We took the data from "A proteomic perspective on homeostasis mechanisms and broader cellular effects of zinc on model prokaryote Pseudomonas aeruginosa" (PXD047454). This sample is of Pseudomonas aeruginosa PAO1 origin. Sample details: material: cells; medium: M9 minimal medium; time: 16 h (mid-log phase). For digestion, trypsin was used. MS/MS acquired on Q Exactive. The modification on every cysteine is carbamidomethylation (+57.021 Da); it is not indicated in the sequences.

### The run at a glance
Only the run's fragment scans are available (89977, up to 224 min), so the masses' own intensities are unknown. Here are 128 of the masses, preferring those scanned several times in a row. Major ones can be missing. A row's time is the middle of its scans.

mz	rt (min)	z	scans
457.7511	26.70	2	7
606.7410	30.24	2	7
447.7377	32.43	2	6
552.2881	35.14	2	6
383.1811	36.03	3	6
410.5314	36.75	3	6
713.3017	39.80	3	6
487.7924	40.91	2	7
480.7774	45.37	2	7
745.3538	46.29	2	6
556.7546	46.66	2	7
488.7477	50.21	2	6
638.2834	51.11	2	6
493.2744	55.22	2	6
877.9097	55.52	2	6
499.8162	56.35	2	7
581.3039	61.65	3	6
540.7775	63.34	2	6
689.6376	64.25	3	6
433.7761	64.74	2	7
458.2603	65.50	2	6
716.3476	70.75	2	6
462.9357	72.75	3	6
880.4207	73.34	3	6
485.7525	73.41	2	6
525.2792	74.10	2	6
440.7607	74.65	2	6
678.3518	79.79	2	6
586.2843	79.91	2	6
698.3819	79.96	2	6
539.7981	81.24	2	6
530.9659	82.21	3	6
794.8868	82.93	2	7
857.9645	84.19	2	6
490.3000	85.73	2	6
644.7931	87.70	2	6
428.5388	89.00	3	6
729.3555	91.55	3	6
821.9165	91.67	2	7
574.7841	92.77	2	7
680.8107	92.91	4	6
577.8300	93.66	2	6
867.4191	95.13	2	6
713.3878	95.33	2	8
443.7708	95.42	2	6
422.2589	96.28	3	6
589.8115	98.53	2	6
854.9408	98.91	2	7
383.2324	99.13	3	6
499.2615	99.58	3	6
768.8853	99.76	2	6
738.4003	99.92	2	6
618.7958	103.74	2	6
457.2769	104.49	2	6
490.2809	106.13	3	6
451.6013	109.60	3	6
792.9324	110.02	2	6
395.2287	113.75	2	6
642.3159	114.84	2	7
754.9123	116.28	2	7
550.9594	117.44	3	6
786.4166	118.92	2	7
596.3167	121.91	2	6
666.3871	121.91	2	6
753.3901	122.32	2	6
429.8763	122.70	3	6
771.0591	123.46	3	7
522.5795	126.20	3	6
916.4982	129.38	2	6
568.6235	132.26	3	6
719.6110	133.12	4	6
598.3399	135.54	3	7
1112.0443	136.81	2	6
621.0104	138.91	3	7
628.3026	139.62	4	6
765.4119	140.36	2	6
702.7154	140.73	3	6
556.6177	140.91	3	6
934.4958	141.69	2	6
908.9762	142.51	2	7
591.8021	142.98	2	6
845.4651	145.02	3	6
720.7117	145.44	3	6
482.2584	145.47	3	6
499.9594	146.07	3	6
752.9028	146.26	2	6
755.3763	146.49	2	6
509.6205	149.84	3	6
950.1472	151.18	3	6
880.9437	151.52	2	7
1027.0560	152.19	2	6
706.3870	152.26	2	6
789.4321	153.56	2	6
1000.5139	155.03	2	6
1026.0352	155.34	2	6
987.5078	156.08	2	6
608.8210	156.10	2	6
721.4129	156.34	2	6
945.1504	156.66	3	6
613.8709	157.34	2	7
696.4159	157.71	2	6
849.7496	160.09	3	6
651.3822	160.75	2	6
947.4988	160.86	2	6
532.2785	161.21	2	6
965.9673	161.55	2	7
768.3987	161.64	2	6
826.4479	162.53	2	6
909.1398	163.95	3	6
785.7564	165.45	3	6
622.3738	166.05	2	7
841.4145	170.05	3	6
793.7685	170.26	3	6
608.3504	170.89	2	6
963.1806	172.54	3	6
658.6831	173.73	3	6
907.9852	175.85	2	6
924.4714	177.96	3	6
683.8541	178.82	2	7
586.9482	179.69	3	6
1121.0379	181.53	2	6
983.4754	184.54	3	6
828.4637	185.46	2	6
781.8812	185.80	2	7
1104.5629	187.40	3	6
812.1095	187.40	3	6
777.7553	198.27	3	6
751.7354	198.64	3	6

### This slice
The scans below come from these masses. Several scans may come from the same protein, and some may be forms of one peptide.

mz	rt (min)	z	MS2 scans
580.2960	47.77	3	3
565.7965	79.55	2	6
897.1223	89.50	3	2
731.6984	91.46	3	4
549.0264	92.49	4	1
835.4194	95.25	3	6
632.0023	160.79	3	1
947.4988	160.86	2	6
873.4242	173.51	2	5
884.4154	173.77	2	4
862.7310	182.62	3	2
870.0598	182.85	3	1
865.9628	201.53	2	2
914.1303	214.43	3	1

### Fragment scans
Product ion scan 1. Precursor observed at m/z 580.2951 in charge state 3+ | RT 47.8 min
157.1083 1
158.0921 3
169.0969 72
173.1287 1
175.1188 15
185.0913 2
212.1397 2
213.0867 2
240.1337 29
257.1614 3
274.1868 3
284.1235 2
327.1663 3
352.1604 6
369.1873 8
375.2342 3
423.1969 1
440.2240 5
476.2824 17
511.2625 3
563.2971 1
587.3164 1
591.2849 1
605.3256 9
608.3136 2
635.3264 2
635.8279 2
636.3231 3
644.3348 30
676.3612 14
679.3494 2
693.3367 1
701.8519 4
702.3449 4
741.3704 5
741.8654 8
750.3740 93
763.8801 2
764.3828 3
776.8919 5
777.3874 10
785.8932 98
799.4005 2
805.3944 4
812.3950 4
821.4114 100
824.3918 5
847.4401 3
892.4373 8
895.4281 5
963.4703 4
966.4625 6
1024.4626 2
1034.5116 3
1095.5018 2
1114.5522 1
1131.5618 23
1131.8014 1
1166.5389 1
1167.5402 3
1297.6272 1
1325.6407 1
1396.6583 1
First choice: PAAPDRPAASEAETTVR
Reliability: high
Protein: Chemotaxis protein CheA (PA1458, G3XCT6)
Peak labels:
mz,ion
157.1083,y(1)-H2O
158.0921,y(1)-NH3
169.0969,b(2)
175.1188,y(1)
185.0913,PD-CO internal
212.1397,a(3)
213.0867,PD internal
240.1337,b(3)
257.1614,y(2)-NH3
274.1868,y(2)
284.1235,APD internal
327.1663,PAAS internal
369.1873,PDR internal
375.2342,y(3)
440.2240,APDR internal
476.2824,y(4)
587.3164,y(5)-H2O
591.2849,b(6)-NH3
605.3256,y(5)
608.3136,b(6)
635.3264,y(12)-H2O^2
635.8279,y(12)-NH3^2
644.3348,y(12)^2
676.3612,y(6)
693.3367,y(13)-NH3^2
701.8519,y(13)^2
741.3704,y(14)-H2O^2
741.8654,y(14)-NH3^2
750.3740,y(14)^2
776.8919,y(15)-H2O^2
777.3874,y(15)-NH3^2
785.8932,y(15)^2
821.4114,y(16)^2
847.4401,b(9)
892.4373,y(8)
963.4703,y(9)
1034.5116,y(10)
1131.5618,y(11)

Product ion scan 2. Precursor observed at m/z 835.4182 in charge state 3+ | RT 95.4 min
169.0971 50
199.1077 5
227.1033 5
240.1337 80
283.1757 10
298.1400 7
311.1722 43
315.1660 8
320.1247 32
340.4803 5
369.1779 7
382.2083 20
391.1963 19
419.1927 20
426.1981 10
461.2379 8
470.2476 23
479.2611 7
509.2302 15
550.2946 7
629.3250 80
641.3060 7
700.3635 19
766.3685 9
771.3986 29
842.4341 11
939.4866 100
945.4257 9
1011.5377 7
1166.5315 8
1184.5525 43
First choice: FGDVPEAAGTPAAPAAAAPAAAPAEQGK
Reliability: fairly high
Protein: Chemotaxis protein CheA (PA1458, G3XCT6)
Peak labels:
mz,ion
169.0971,PA internal
199.1077,TP internal
227.1033,PE internal
240.1337,PAA internal
298.1400,PEA internal
311.1722,AAPA internal
315.1660,y(6)^2
320.1247,b(3)
369.1779,GDVP internal
382.2083,PAAAA internal
391.1963,a(4)
419.1927,b(4)
426.1981,PAEQ internal
461.2379,y(4)
470.2476,y(10)^2
479.2611,PAAPAA internal
629.3250,y(6)
700.3635,y(7)
771.3986,y(8)
842.4341,y(9)
939.4866,y(10)
945.4257,b(10)
1184.5525,b(13)

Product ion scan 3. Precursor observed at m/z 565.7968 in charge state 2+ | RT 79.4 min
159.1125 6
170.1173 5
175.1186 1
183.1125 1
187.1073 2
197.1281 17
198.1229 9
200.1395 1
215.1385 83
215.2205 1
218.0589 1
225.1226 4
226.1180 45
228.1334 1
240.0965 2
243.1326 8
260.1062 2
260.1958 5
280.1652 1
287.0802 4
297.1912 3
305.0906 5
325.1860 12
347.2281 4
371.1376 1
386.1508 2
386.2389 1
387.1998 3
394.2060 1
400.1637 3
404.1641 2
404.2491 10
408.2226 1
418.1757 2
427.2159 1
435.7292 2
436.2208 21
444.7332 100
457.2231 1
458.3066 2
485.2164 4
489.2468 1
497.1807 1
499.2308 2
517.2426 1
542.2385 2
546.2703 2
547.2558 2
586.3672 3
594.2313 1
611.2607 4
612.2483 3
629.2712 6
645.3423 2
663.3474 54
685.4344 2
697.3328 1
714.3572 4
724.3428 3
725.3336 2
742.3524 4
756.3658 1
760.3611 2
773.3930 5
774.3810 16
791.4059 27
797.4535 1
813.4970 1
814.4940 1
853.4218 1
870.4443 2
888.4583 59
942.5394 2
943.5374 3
First choice: EIPQVCGSLK
Reliability: high
Protein: Glutamine synthetase (glnA, Q9HU65)
Peak labels:
mz,ion
198.1229,PQ-CO internal
200.1395,QV-CO internal
215.1385,a(2)
218.0589,CG internal
225.1226,b(2)-H2O
226.1180,PQ internal
228.1334,QV internal
243.1326,b(2)
260.1062,VC internal
260.1958,y(2)
287.0802,CGS-H2O internal
305.0906,CGS internal
325.1860,PQV internal
347.2281,y(3)
386.2389,y(4)-H2O
387.1998,y(7)-H2O^2
404.2491,y(4)
418.1757,CGSL internal
435.7292,y(8)-H2O^2
436.2208,y(8)-NH3^2
444.7332,y(8)^2
485.2164,PQVC internal
542.2385,PQVCG internal
546.2703,y(5)-H2O
547.2558,y(5)-NH3
629.2712,PQVCGS internal
645.3423,y(6)-H2O
663.3474,y(6)
773.3930,y(7)-H2O
774.3810,y(7)-NH3
791.4059,y(7)
870.4443,y(8)-H2O
888.4583,y(8)

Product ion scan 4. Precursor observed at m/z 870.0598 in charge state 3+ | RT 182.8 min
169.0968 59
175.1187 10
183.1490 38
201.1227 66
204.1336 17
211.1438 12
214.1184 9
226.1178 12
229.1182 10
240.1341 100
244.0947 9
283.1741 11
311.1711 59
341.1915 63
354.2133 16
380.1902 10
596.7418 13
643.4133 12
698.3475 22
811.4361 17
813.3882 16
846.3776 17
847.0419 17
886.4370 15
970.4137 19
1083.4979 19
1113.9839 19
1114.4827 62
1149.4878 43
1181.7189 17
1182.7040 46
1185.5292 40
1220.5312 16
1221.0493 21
First choice: APAAAGGDEISDDEFESLLDELHGK with a sodium ion in place of a proton (+21.982 Da) (unlocalised)
Reliability: low
Protein: Chemotaxis protein CheA (PA1458, G3XCT6), if the peptide is right
Peak labels:
mz,ion
169.0968,b(2)
201.1227,IS internal
204.1336,y(2)
214.1184,AAA internal
229.1182,LD internal
240.1341,b(3)
283.1741,a(4)
311.1711,b(4)
341.1915,y(3)
380.1902,ELH internal
698.3475,y(6)
811.4361,y(7)
846.3776,y(24)^3
1113.9839,y(20)^2
1149.4878,y(21)^2
1220.5312,y(23)^2

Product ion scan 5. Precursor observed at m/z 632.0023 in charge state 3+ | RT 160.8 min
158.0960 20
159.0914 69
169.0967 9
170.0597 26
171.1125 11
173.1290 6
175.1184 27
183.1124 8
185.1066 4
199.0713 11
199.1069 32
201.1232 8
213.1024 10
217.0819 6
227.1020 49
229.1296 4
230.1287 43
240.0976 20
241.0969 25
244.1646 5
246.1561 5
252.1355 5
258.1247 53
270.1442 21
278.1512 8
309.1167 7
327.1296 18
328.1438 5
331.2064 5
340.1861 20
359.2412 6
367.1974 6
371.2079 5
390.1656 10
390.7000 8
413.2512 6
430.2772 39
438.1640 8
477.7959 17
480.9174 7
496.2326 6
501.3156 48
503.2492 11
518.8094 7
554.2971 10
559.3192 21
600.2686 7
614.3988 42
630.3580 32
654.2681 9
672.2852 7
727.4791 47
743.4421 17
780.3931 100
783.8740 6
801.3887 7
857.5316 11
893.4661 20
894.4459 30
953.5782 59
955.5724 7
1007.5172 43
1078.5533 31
First choice: EQSEPTPATPELLAALAR
Reliability: high
Protein: Chemotaxis protein CheA (PA1458, G3XCT6)
Peak labels:
mz,ion
175.1184,y(1)
229.1296,y(2)-NH3
240.0976,b(2)-H2O
246.1561,y(2)
252.1355,TPA-H2O internal
270.1442,TPA internal
327.1296,b(3)-H2O
340.1861,PEL internal
359.2412,y(3)
367.1974,PTPA internal
413.2512,y(4)-NH3
430.2772,y(4)
501.3156,y(5)
518.8094,y(10)-H2O^2
614.3988,y(6)
654.2681,b(6)-H2O
672.2852,b(6)
727.4791,y(7)
953.5782,y(9)

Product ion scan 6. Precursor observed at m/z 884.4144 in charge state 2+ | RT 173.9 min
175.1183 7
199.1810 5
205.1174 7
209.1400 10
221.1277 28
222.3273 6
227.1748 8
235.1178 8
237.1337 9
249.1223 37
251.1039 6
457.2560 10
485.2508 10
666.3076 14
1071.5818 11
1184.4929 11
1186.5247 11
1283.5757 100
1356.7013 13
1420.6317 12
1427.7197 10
First choice: TFVHPLEYDLYYSV with a sodium ion in place of a proton (+21.982 Da) (unlocalised)
Reliability: low
Protein: Glutamine synthetase (glnA, Q9HU65), if the peptide is right
Peak labels:
mz,ion
205.1174,y(2)
209.1400,VH-CO internal
221.1277,a(2)
235.1178,HP internal
237.1337,VH internal
249.1223,b(2)
251.1039,YS internal
457.2560,a(4)
485.2508,b(4)
1186.5247,y(9)
1283.5757,y(10)
1420.6317,y(11)

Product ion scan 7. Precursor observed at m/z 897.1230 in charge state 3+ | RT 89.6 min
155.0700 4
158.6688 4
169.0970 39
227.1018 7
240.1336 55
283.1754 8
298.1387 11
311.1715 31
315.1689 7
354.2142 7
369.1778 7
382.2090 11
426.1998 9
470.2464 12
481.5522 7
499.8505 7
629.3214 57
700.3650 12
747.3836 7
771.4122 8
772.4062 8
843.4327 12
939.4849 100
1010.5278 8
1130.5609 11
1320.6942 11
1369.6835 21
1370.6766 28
Relative to scan 2, the neutral mass is about 185.11 Da heavier. Shared peaks include scan 2's y(6), y(6)^2, y(7), y(8), y(10) and y(10)^2. Moved by the same mass: scan 2's b(10) to 1130.5609 (b(12) here), b(13) to 1369.6835 (b(15) here).
First choice: GKFGDVPEAAGTPAAPAAAAPAAAPAEQGK
Reliability: low
Protein: Chemotaxis protein CheA (PA1458, G3XCT6), if the peptide is right
Peak labels:
mz,ion
169.0970,b(2)-NH3
227.1018,PE internal
240.1336,PAA internal
298.1387,PEA internal
311.1715,AAPA internal
315.1689,y(6)^2
369.1778,GDVP internal
382.2090,PAAAA internal
426.1998,PAEQ internal
470.2464,y(10)^2
629.3214,y(6)
700.3650,y(7)
771.4122,y(8)
939.4849,y(10)
1010.5278,y(11)
1130.5609,b(12)
1320.6942,y(15)
1369.6835,b(15)
1370.6766,b(15) M+1

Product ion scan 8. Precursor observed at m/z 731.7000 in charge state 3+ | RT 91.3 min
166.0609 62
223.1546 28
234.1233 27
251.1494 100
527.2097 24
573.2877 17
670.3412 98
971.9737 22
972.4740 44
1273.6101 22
First choice: IHPGDAADKNLYDLPPEEAK
Reliability: low
Protein: Glutamine synthetase (glnA, Q9HU65), if the peptide is right
Peak labels:
mz,ion
223.1546,a(2)
251.1494,b(2)
527.2097,PGDAAD internal
573.2877,y(5)
670.3412,y(6)
971.9737,y(18)^2
972.4740,y(18)^2 M+1

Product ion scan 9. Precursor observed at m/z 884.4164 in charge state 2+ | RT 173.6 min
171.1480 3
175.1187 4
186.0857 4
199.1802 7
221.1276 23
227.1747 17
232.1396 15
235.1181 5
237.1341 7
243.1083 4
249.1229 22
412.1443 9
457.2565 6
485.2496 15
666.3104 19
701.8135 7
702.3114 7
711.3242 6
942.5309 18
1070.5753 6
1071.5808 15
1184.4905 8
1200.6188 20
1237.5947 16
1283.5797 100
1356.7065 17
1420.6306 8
First choice: TFVHPLEYDLYYSV plus a sodium ion in place of a proton (+21.982 Da), site not determined
Reliability: low
Protein: Glutamine synthetase (glnA, Q9HU65), if the peptide is right
Peak labels:
mz,ion
221.1276,a(2)
235.1181,HP internal
237.1341,VH internal
249.1229,b(2)
457.2565,a(4)
485.2496,b(4)
701.8135,y(11)-H2O^2
702.3114,y(11)-H2O^2 M+1
1237.5947,b(10)
1283.5797,y(10)
1420.6306,y(11)

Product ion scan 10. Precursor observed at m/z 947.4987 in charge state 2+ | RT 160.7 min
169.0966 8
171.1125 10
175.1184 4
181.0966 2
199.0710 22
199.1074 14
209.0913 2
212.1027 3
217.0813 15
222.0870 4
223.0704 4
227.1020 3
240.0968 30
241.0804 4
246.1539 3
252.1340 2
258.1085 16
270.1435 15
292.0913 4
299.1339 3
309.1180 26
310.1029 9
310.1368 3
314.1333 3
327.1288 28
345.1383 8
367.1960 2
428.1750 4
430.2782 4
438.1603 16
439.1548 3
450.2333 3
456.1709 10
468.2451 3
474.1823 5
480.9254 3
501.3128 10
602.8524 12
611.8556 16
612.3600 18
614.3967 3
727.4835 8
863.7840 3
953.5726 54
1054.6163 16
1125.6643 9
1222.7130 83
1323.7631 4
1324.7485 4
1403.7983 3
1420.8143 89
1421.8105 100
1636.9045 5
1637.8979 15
Same neutral mass as scan 5, in a different charge state and at about the same time. The peaks in common include scan 5's y(1), y(2), y(4), y(5), y(6), y(7) and y(9).
First choice: EQSEPTPATPELLAALAR
Reliability: high
Protein: Chemotaxis protein CheA (PA1458, G3XCT6)
Peak labels:
mz,ion
169.0966,PA internal
171.1125,PT-CO internal
175.1184,y(1)
181.0966,PT-H2O internal
199.0710,SE-H2O internal
199.1074,PT internal
209.0913,EP-H2O internal
217.0813,SE internal
227.1020,EP internal
240.0968,b(2)-H2O
241.0804,b(2)-NH3
246.1539,y(2)
252.1340,TPA-H2O internal
258.1085,b(2)
270.1435,TPA internal
314.1333,SEP internal
327.1288,b(3)-H2O
345.1383,b(3)
367.1960,PTPA internal
430.2782,y(4)
456.1709,b(4)-H2O
468.2451,PTPAT internal
474.1823,b(4)
501.3128,y(5)
602.8524,y(12)-H2O^2
611.8556,y(12)^2
612.3600,y(12)^2 M+1
614.3967,y(6)
727.4835,y(7)
953.5726,y(9)
1054.6163,y(10)
1125.6643,y(11)
1222.7130,y(12)
1323.7631,y(13)
1403.7983,y(14)-NH3
1420.8143,y(14)
1421.8105,y(14) M+1
1636.9045,y(16)

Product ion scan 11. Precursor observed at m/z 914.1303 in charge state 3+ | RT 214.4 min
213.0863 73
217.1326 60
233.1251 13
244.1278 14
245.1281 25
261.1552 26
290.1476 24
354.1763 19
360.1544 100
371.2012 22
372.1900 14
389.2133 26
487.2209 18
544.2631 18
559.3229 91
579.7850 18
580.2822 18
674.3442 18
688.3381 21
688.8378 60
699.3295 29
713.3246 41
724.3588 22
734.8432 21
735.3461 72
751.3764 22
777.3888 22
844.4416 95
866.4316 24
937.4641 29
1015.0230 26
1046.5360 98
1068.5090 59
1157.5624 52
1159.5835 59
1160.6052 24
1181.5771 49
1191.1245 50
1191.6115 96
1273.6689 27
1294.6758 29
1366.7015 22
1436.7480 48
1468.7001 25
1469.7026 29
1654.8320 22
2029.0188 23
First choice: FPDPAANPYLAFAALLMAGLDGIQNK + a sodium ion in place of a proton (+21.982 Da) (site open)
Reliability: fairly high
Protein: Glutamine synthetase (glnA, Q9HU65)
Peak labels:
mz,ion
213.0863,PD internal
217.1326,a(2)
244.1278,y(2)-NH3
245.1281,b(2)
261.1552,y(2)
290.1476,AFA internal
354.1763,PAAN internal
360.1544,b(3)
371.2012,y(3)-H2O
372.1900,y(3)-NH3
389.2133,y(3)
559.3229,y(5)
713.3246,b(7)
866.4316,y(8)
937.4641,y(9)
1068.5090,y(10)
1157.5624,b(11)
1191.1245,y(23)^2
1294.6758,y(12)
1436.7480,y(14)

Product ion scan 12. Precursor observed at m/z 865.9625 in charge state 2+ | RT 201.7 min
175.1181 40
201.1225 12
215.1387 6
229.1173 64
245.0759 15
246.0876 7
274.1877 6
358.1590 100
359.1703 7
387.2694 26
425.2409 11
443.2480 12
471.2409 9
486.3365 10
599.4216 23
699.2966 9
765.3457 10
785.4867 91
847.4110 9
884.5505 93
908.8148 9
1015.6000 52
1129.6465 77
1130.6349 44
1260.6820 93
First choice: LDEIMNMVGELVLVR
Reliability: high
Protein: Chemotaxis protein CheA (PA1458, G3XCT6)
Peak labels:
mz,ion
175.1181,y(1)
201.1225,a(2)
229.1173,b(2)
245.0759,DE internal
246.0876,MN internal
274.1877,y(2)
358.1590,b(3)
359.1703,IMN internal
387.2694,y(3)
443.2480,a(4)
471.2409,b(4)
486.3365,y(4)
599.4216,y(5)
699.2966,b(6)-NH3
785.4867,y(7)
884.5505,y(8)
1015.6000,y(9)
1129.6465,y(10)
1260.6820,y(11)

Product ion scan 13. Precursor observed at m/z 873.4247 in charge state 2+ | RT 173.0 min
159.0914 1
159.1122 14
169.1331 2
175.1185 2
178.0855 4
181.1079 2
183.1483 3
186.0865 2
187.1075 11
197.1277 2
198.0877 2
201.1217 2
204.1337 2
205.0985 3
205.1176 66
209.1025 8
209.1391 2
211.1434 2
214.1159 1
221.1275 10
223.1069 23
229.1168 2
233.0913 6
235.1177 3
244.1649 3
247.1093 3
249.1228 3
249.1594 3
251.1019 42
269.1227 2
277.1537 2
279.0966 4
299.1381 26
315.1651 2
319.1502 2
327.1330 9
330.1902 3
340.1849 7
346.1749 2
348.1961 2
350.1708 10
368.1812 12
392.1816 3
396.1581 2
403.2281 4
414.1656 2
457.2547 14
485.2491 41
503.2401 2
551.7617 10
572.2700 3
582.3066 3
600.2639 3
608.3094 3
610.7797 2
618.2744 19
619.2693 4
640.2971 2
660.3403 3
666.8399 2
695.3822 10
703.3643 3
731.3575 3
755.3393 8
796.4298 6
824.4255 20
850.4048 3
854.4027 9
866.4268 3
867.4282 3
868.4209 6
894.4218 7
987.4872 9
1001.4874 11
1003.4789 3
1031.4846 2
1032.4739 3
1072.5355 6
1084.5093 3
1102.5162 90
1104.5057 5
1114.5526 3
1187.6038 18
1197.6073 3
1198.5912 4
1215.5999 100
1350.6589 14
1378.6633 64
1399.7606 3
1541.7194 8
First choice: TFVHPLEYDLYYSV
Reliability: high
Protein: Glutamine synthetase (glnA, Q9HU65)
Peak labels:
mz,ion
183.1483,PL-CO internal
187.1075,y(2)-H2O
201.1217,DL-CO internal
205.1176,y(2)
211.1434,PL internal
221.1275,a(2)
223.1069,YS-CO internal
229.1168,DL internal
233.0913,YS-H2O internal
235.1177,HP internal
249.1228,b(2)
249.1594,LY-CO internal
251.1019,YS internal
277.1537,LY internal
279.0966,YD internal
299.1381,YY-CO internal
327.1330,YY internal
340.1849,PLE internal
348.1961,b(3)
350.1708,y(3)-H2O
368.1812,y(3)
392.1816,YDL internal
414.1656,YYS internal
457.2547,a(4)
485.2491,b(4)
551.7617,b(9)^2
582.3066,b(5)
608.3094,b(10)^2
618.2744,PLEYD internal
695.3822,b(6)
731.3575,PLEYDL internal
796.4298,a(7)
824.4255,b(7)
987.4872,b(8)
1084.5093,b(9)-H2O
1102.5162,b(9)
1187.6038,a(10)
1215.5999,b(10)
1378.6633,b(11)
1541.7194,b(12)

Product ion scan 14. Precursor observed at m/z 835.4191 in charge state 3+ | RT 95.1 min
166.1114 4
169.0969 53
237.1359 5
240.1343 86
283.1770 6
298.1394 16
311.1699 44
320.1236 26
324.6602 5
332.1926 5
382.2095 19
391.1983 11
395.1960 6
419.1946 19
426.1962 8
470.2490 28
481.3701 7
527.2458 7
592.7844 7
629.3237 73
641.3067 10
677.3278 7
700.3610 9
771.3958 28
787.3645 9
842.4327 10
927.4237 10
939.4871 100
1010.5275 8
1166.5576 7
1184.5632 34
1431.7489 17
The same precursor as scan 2 and at about the same time. Recurring here: scan 2's b(4), b(13), y(6), y(7), y(8), y(9), y(10) and y(10)^2.
First choice: FGDVPEAAGTPAAPAAAAPAAAPAEQGK
Reliability: fairly high
Protein: Chemotaxis protein CheA (PA1458, G3XCT6)
Peak labels:
mz,ion
169.0969,PA internal
240.1343,PAA internal
298.1394,PEA internal
311.1699,AAPA internal
320.1236,b(3)
332.1926,y(3)
382.2095,PAAAA internal
391.1983,a(4)
419.1946,b(4)
426.1962,PAEQ internal
470.2490,y(10)^2
527.2458,PEAAGT internal
629.3237,y(6)
700.3610,y(7)
771.3958,y(8)
787.3645,b(8)
842.4327,y(9)
927.4237,b(10)-H2O
939.4871,y(10)
1010.5275,y(11)
1166.5576,b(13)-H2O
1184.5632,b(13)

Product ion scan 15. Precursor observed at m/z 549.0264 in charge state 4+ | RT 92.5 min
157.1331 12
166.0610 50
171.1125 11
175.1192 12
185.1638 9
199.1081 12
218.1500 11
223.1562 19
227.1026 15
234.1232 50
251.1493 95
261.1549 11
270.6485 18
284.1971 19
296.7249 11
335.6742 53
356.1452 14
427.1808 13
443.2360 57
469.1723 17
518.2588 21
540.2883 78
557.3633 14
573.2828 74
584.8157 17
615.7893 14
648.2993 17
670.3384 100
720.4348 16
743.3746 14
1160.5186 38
First choice: IHPGDAADKNLYDLPPEEAK
Reliability: low
Protein: Glutamine synthetase (glnA, Q9HU65), if the peptide is right
Peak labels:
mz,ion
218.1500,y(2)
223.1562,a(2)
251.1493,b(2)
335.6742,y(6)^2
356.1452,PEE internal
427.1808,PEEA internal
573.2828,y(5)
670.3384,y(6)

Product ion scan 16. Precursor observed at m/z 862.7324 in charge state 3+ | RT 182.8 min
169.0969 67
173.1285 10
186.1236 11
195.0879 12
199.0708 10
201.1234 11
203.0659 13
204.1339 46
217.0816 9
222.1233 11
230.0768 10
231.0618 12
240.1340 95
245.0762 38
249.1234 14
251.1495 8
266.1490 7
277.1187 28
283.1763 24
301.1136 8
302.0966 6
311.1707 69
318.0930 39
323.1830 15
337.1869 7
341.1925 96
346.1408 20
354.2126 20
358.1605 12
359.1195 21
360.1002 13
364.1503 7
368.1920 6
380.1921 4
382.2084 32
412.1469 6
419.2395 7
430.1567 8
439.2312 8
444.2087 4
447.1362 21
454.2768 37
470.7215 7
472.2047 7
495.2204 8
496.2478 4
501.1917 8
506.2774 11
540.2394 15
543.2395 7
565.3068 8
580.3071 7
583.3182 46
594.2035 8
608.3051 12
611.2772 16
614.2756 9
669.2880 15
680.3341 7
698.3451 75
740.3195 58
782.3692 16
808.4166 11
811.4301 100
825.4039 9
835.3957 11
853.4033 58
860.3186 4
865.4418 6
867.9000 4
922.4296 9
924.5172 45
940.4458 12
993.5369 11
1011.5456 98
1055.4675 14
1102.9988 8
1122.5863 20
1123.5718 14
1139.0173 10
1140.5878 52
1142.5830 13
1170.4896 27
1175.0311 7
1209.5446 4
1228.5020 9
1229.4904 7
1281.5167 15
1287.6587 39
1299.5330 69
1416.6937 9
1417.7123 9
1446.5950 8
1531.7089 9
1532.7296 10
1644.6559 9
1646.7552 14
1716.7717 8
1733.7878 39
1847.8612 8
First choice: APAAAGGDEISDDEFESLLDELHGK
Reliability: fairly high
Other contenders: PAAAAGGDEISDDEFESLLDELHGK (very low)
The peaks leave doubt about the order of one residue pair.
Protein: Chemotaxis protein CheA (PA1458, G3XCT6)
Peak labels (best match):
mz,ion
169.0969,b(2)
173.1285,IS-CO internal
186.1236,y(2)-H2O
195.0879,HG internal
199.0708,ES-H2O internal
201.1234,IS internal
203.0659,SD internal
204.1339,y(2)
217.0816,ES internal
222.1233,b(3)-H2O
230.0768,GGD internal
231.0618,DD internal
240.1340,b(3)
245.0762,DE internal
249.1234,EF-CO internal
251.1495,LH internal
277.1187,EF internal
283.1763,a(4)
301.1136,AGGD internal
302.0966,GDE internal
311.1707,b(4)
318.0930,SDD internal
323.1830,y(3)-H2O
341.1925,y(3)
346.1408,FES-H2O internal
354.2126,a(5)
358.1605,DEI internal
359.1195,GGDE internal
360.1002,DDE internal
364.1503,FES internal
368.1920,PAAAG internal
380.1921,ELH internal
382.2084,b(5)
439.2312,b(6)
447.1362,SDDE internal
454.2768,y(4)
495.2204,DELH internal
496.2478,b(7)
506.2774,y(9)^2
565.3068,y(5)-H2O
583.3182,y(5)
611.2772,b(8)
680.3341,y(6)-H2O
698.3451,y(6)
740.3195,b(9)
811.4301,y(7)
825.4039,a(10)
835.3957,b(10)-H2O
853.4033,b(10)
922.4296,b(11)-H2O
924.5172,y(8)
993.5369,y(9)-H2O
1011.5456,y(9)
1055.4675,b(12)
1102.9988,y(20)^2
1122.5863,y(10)-H2O
1123.5718,y(10)-NH3
1140.5878,y(10)
1170.4896,b(13)
1209.5446,y(23)^2
1281.5167,b(14)-H2O
1287.6587,y(11)
1299.5330,b(14)
1416.6937,y(12)
1446.5950,b(15)
1644.6559,b(17)-H2O
1646.7552,y(14)
1716.7717,y(15)-NH3
1733.7878,y(15)

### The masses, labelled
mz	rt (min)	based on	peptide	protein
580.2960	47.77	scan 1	PAAPDRPAASEAETTVR	Chemotaxis protein CheA (G3XCT6)
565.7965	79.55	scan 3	EIPQVCGSLK	glnA
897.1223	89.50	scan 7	GKFGDVPEAAGTPAAPAAAAPAAAPAEQGK (uncertain)	Chemotaxis protein CheA (G3XCT6), if the peptide is right
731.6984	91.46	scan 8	IHPGDAADKNLYDLPPEEAK (uncertain)	glnA, if the peptide is right
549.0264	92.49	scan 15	IHPGDAADKNLYDLPPEEAK (uncertain)	glnA, if the peptide is right
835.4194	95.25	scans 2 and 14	FGDVPEAAGTPAAPAAAAPAAAPAEQGK	Chemotaxis protein CheA (G3XCT6)
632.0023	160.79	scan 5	EQSEPTPATPELLAALAR	Chemotaxis protein CheA (G3XCT6)
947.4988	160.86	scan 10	EQSEPTPATPELLAALAR	Chemotaxis protein CheA (G3XCT6)
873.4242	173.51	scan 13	TFVHPLEYDLYYSV	glnA
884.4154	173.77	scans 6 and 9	TFVHPLEYDLYYSV and a sodium ion in place of a proton (+21.982 Da), position not fixed by the fragments (only a guess)	glnA, if the peptide is right
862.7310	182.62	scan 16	APAAAGGDEISDDEFESLLDELHGK	Chemotaxis protein CheA (G3XCT6)
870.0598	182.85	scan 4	APAAAGGDEISDDEFESLLDELHGK and a sodium ion in place of a proton (+21.982 Da), position not fixed by the fragments (only a guess)	Chemotaxis protein CheA (G3XCT6), if the peptide is right
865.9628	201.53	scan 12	LDEIMNMVGELVLVR	Chemotaxis protein CheA (G3XCT6)
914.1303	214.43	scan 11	FPDPAANPYLAFAALLMAGLDGIQNK and a sodium ion in place of a proton (+21.982 Da), position not fixed by the fragments	glnA

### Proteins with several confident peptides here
- Scans 1, 2, 5, 10, 12, 14 and 16: 5 peptides of Chemotaxis protein CheA (PA1458, G3XCT6). These scans cover residues 108-125, 263-315, 355-371 and 377-391 of its 753 residues. Scans 4 and 7 may belong here too.
- Scans 3, 11 and 13: 3 peptides of Glutamine synthetase (glnA, Q9HU65). These scans cover residues 361-386, 407-416 and 456-469 of its 469 residues. Scans 6, 8, 9 and 15 may belong here too.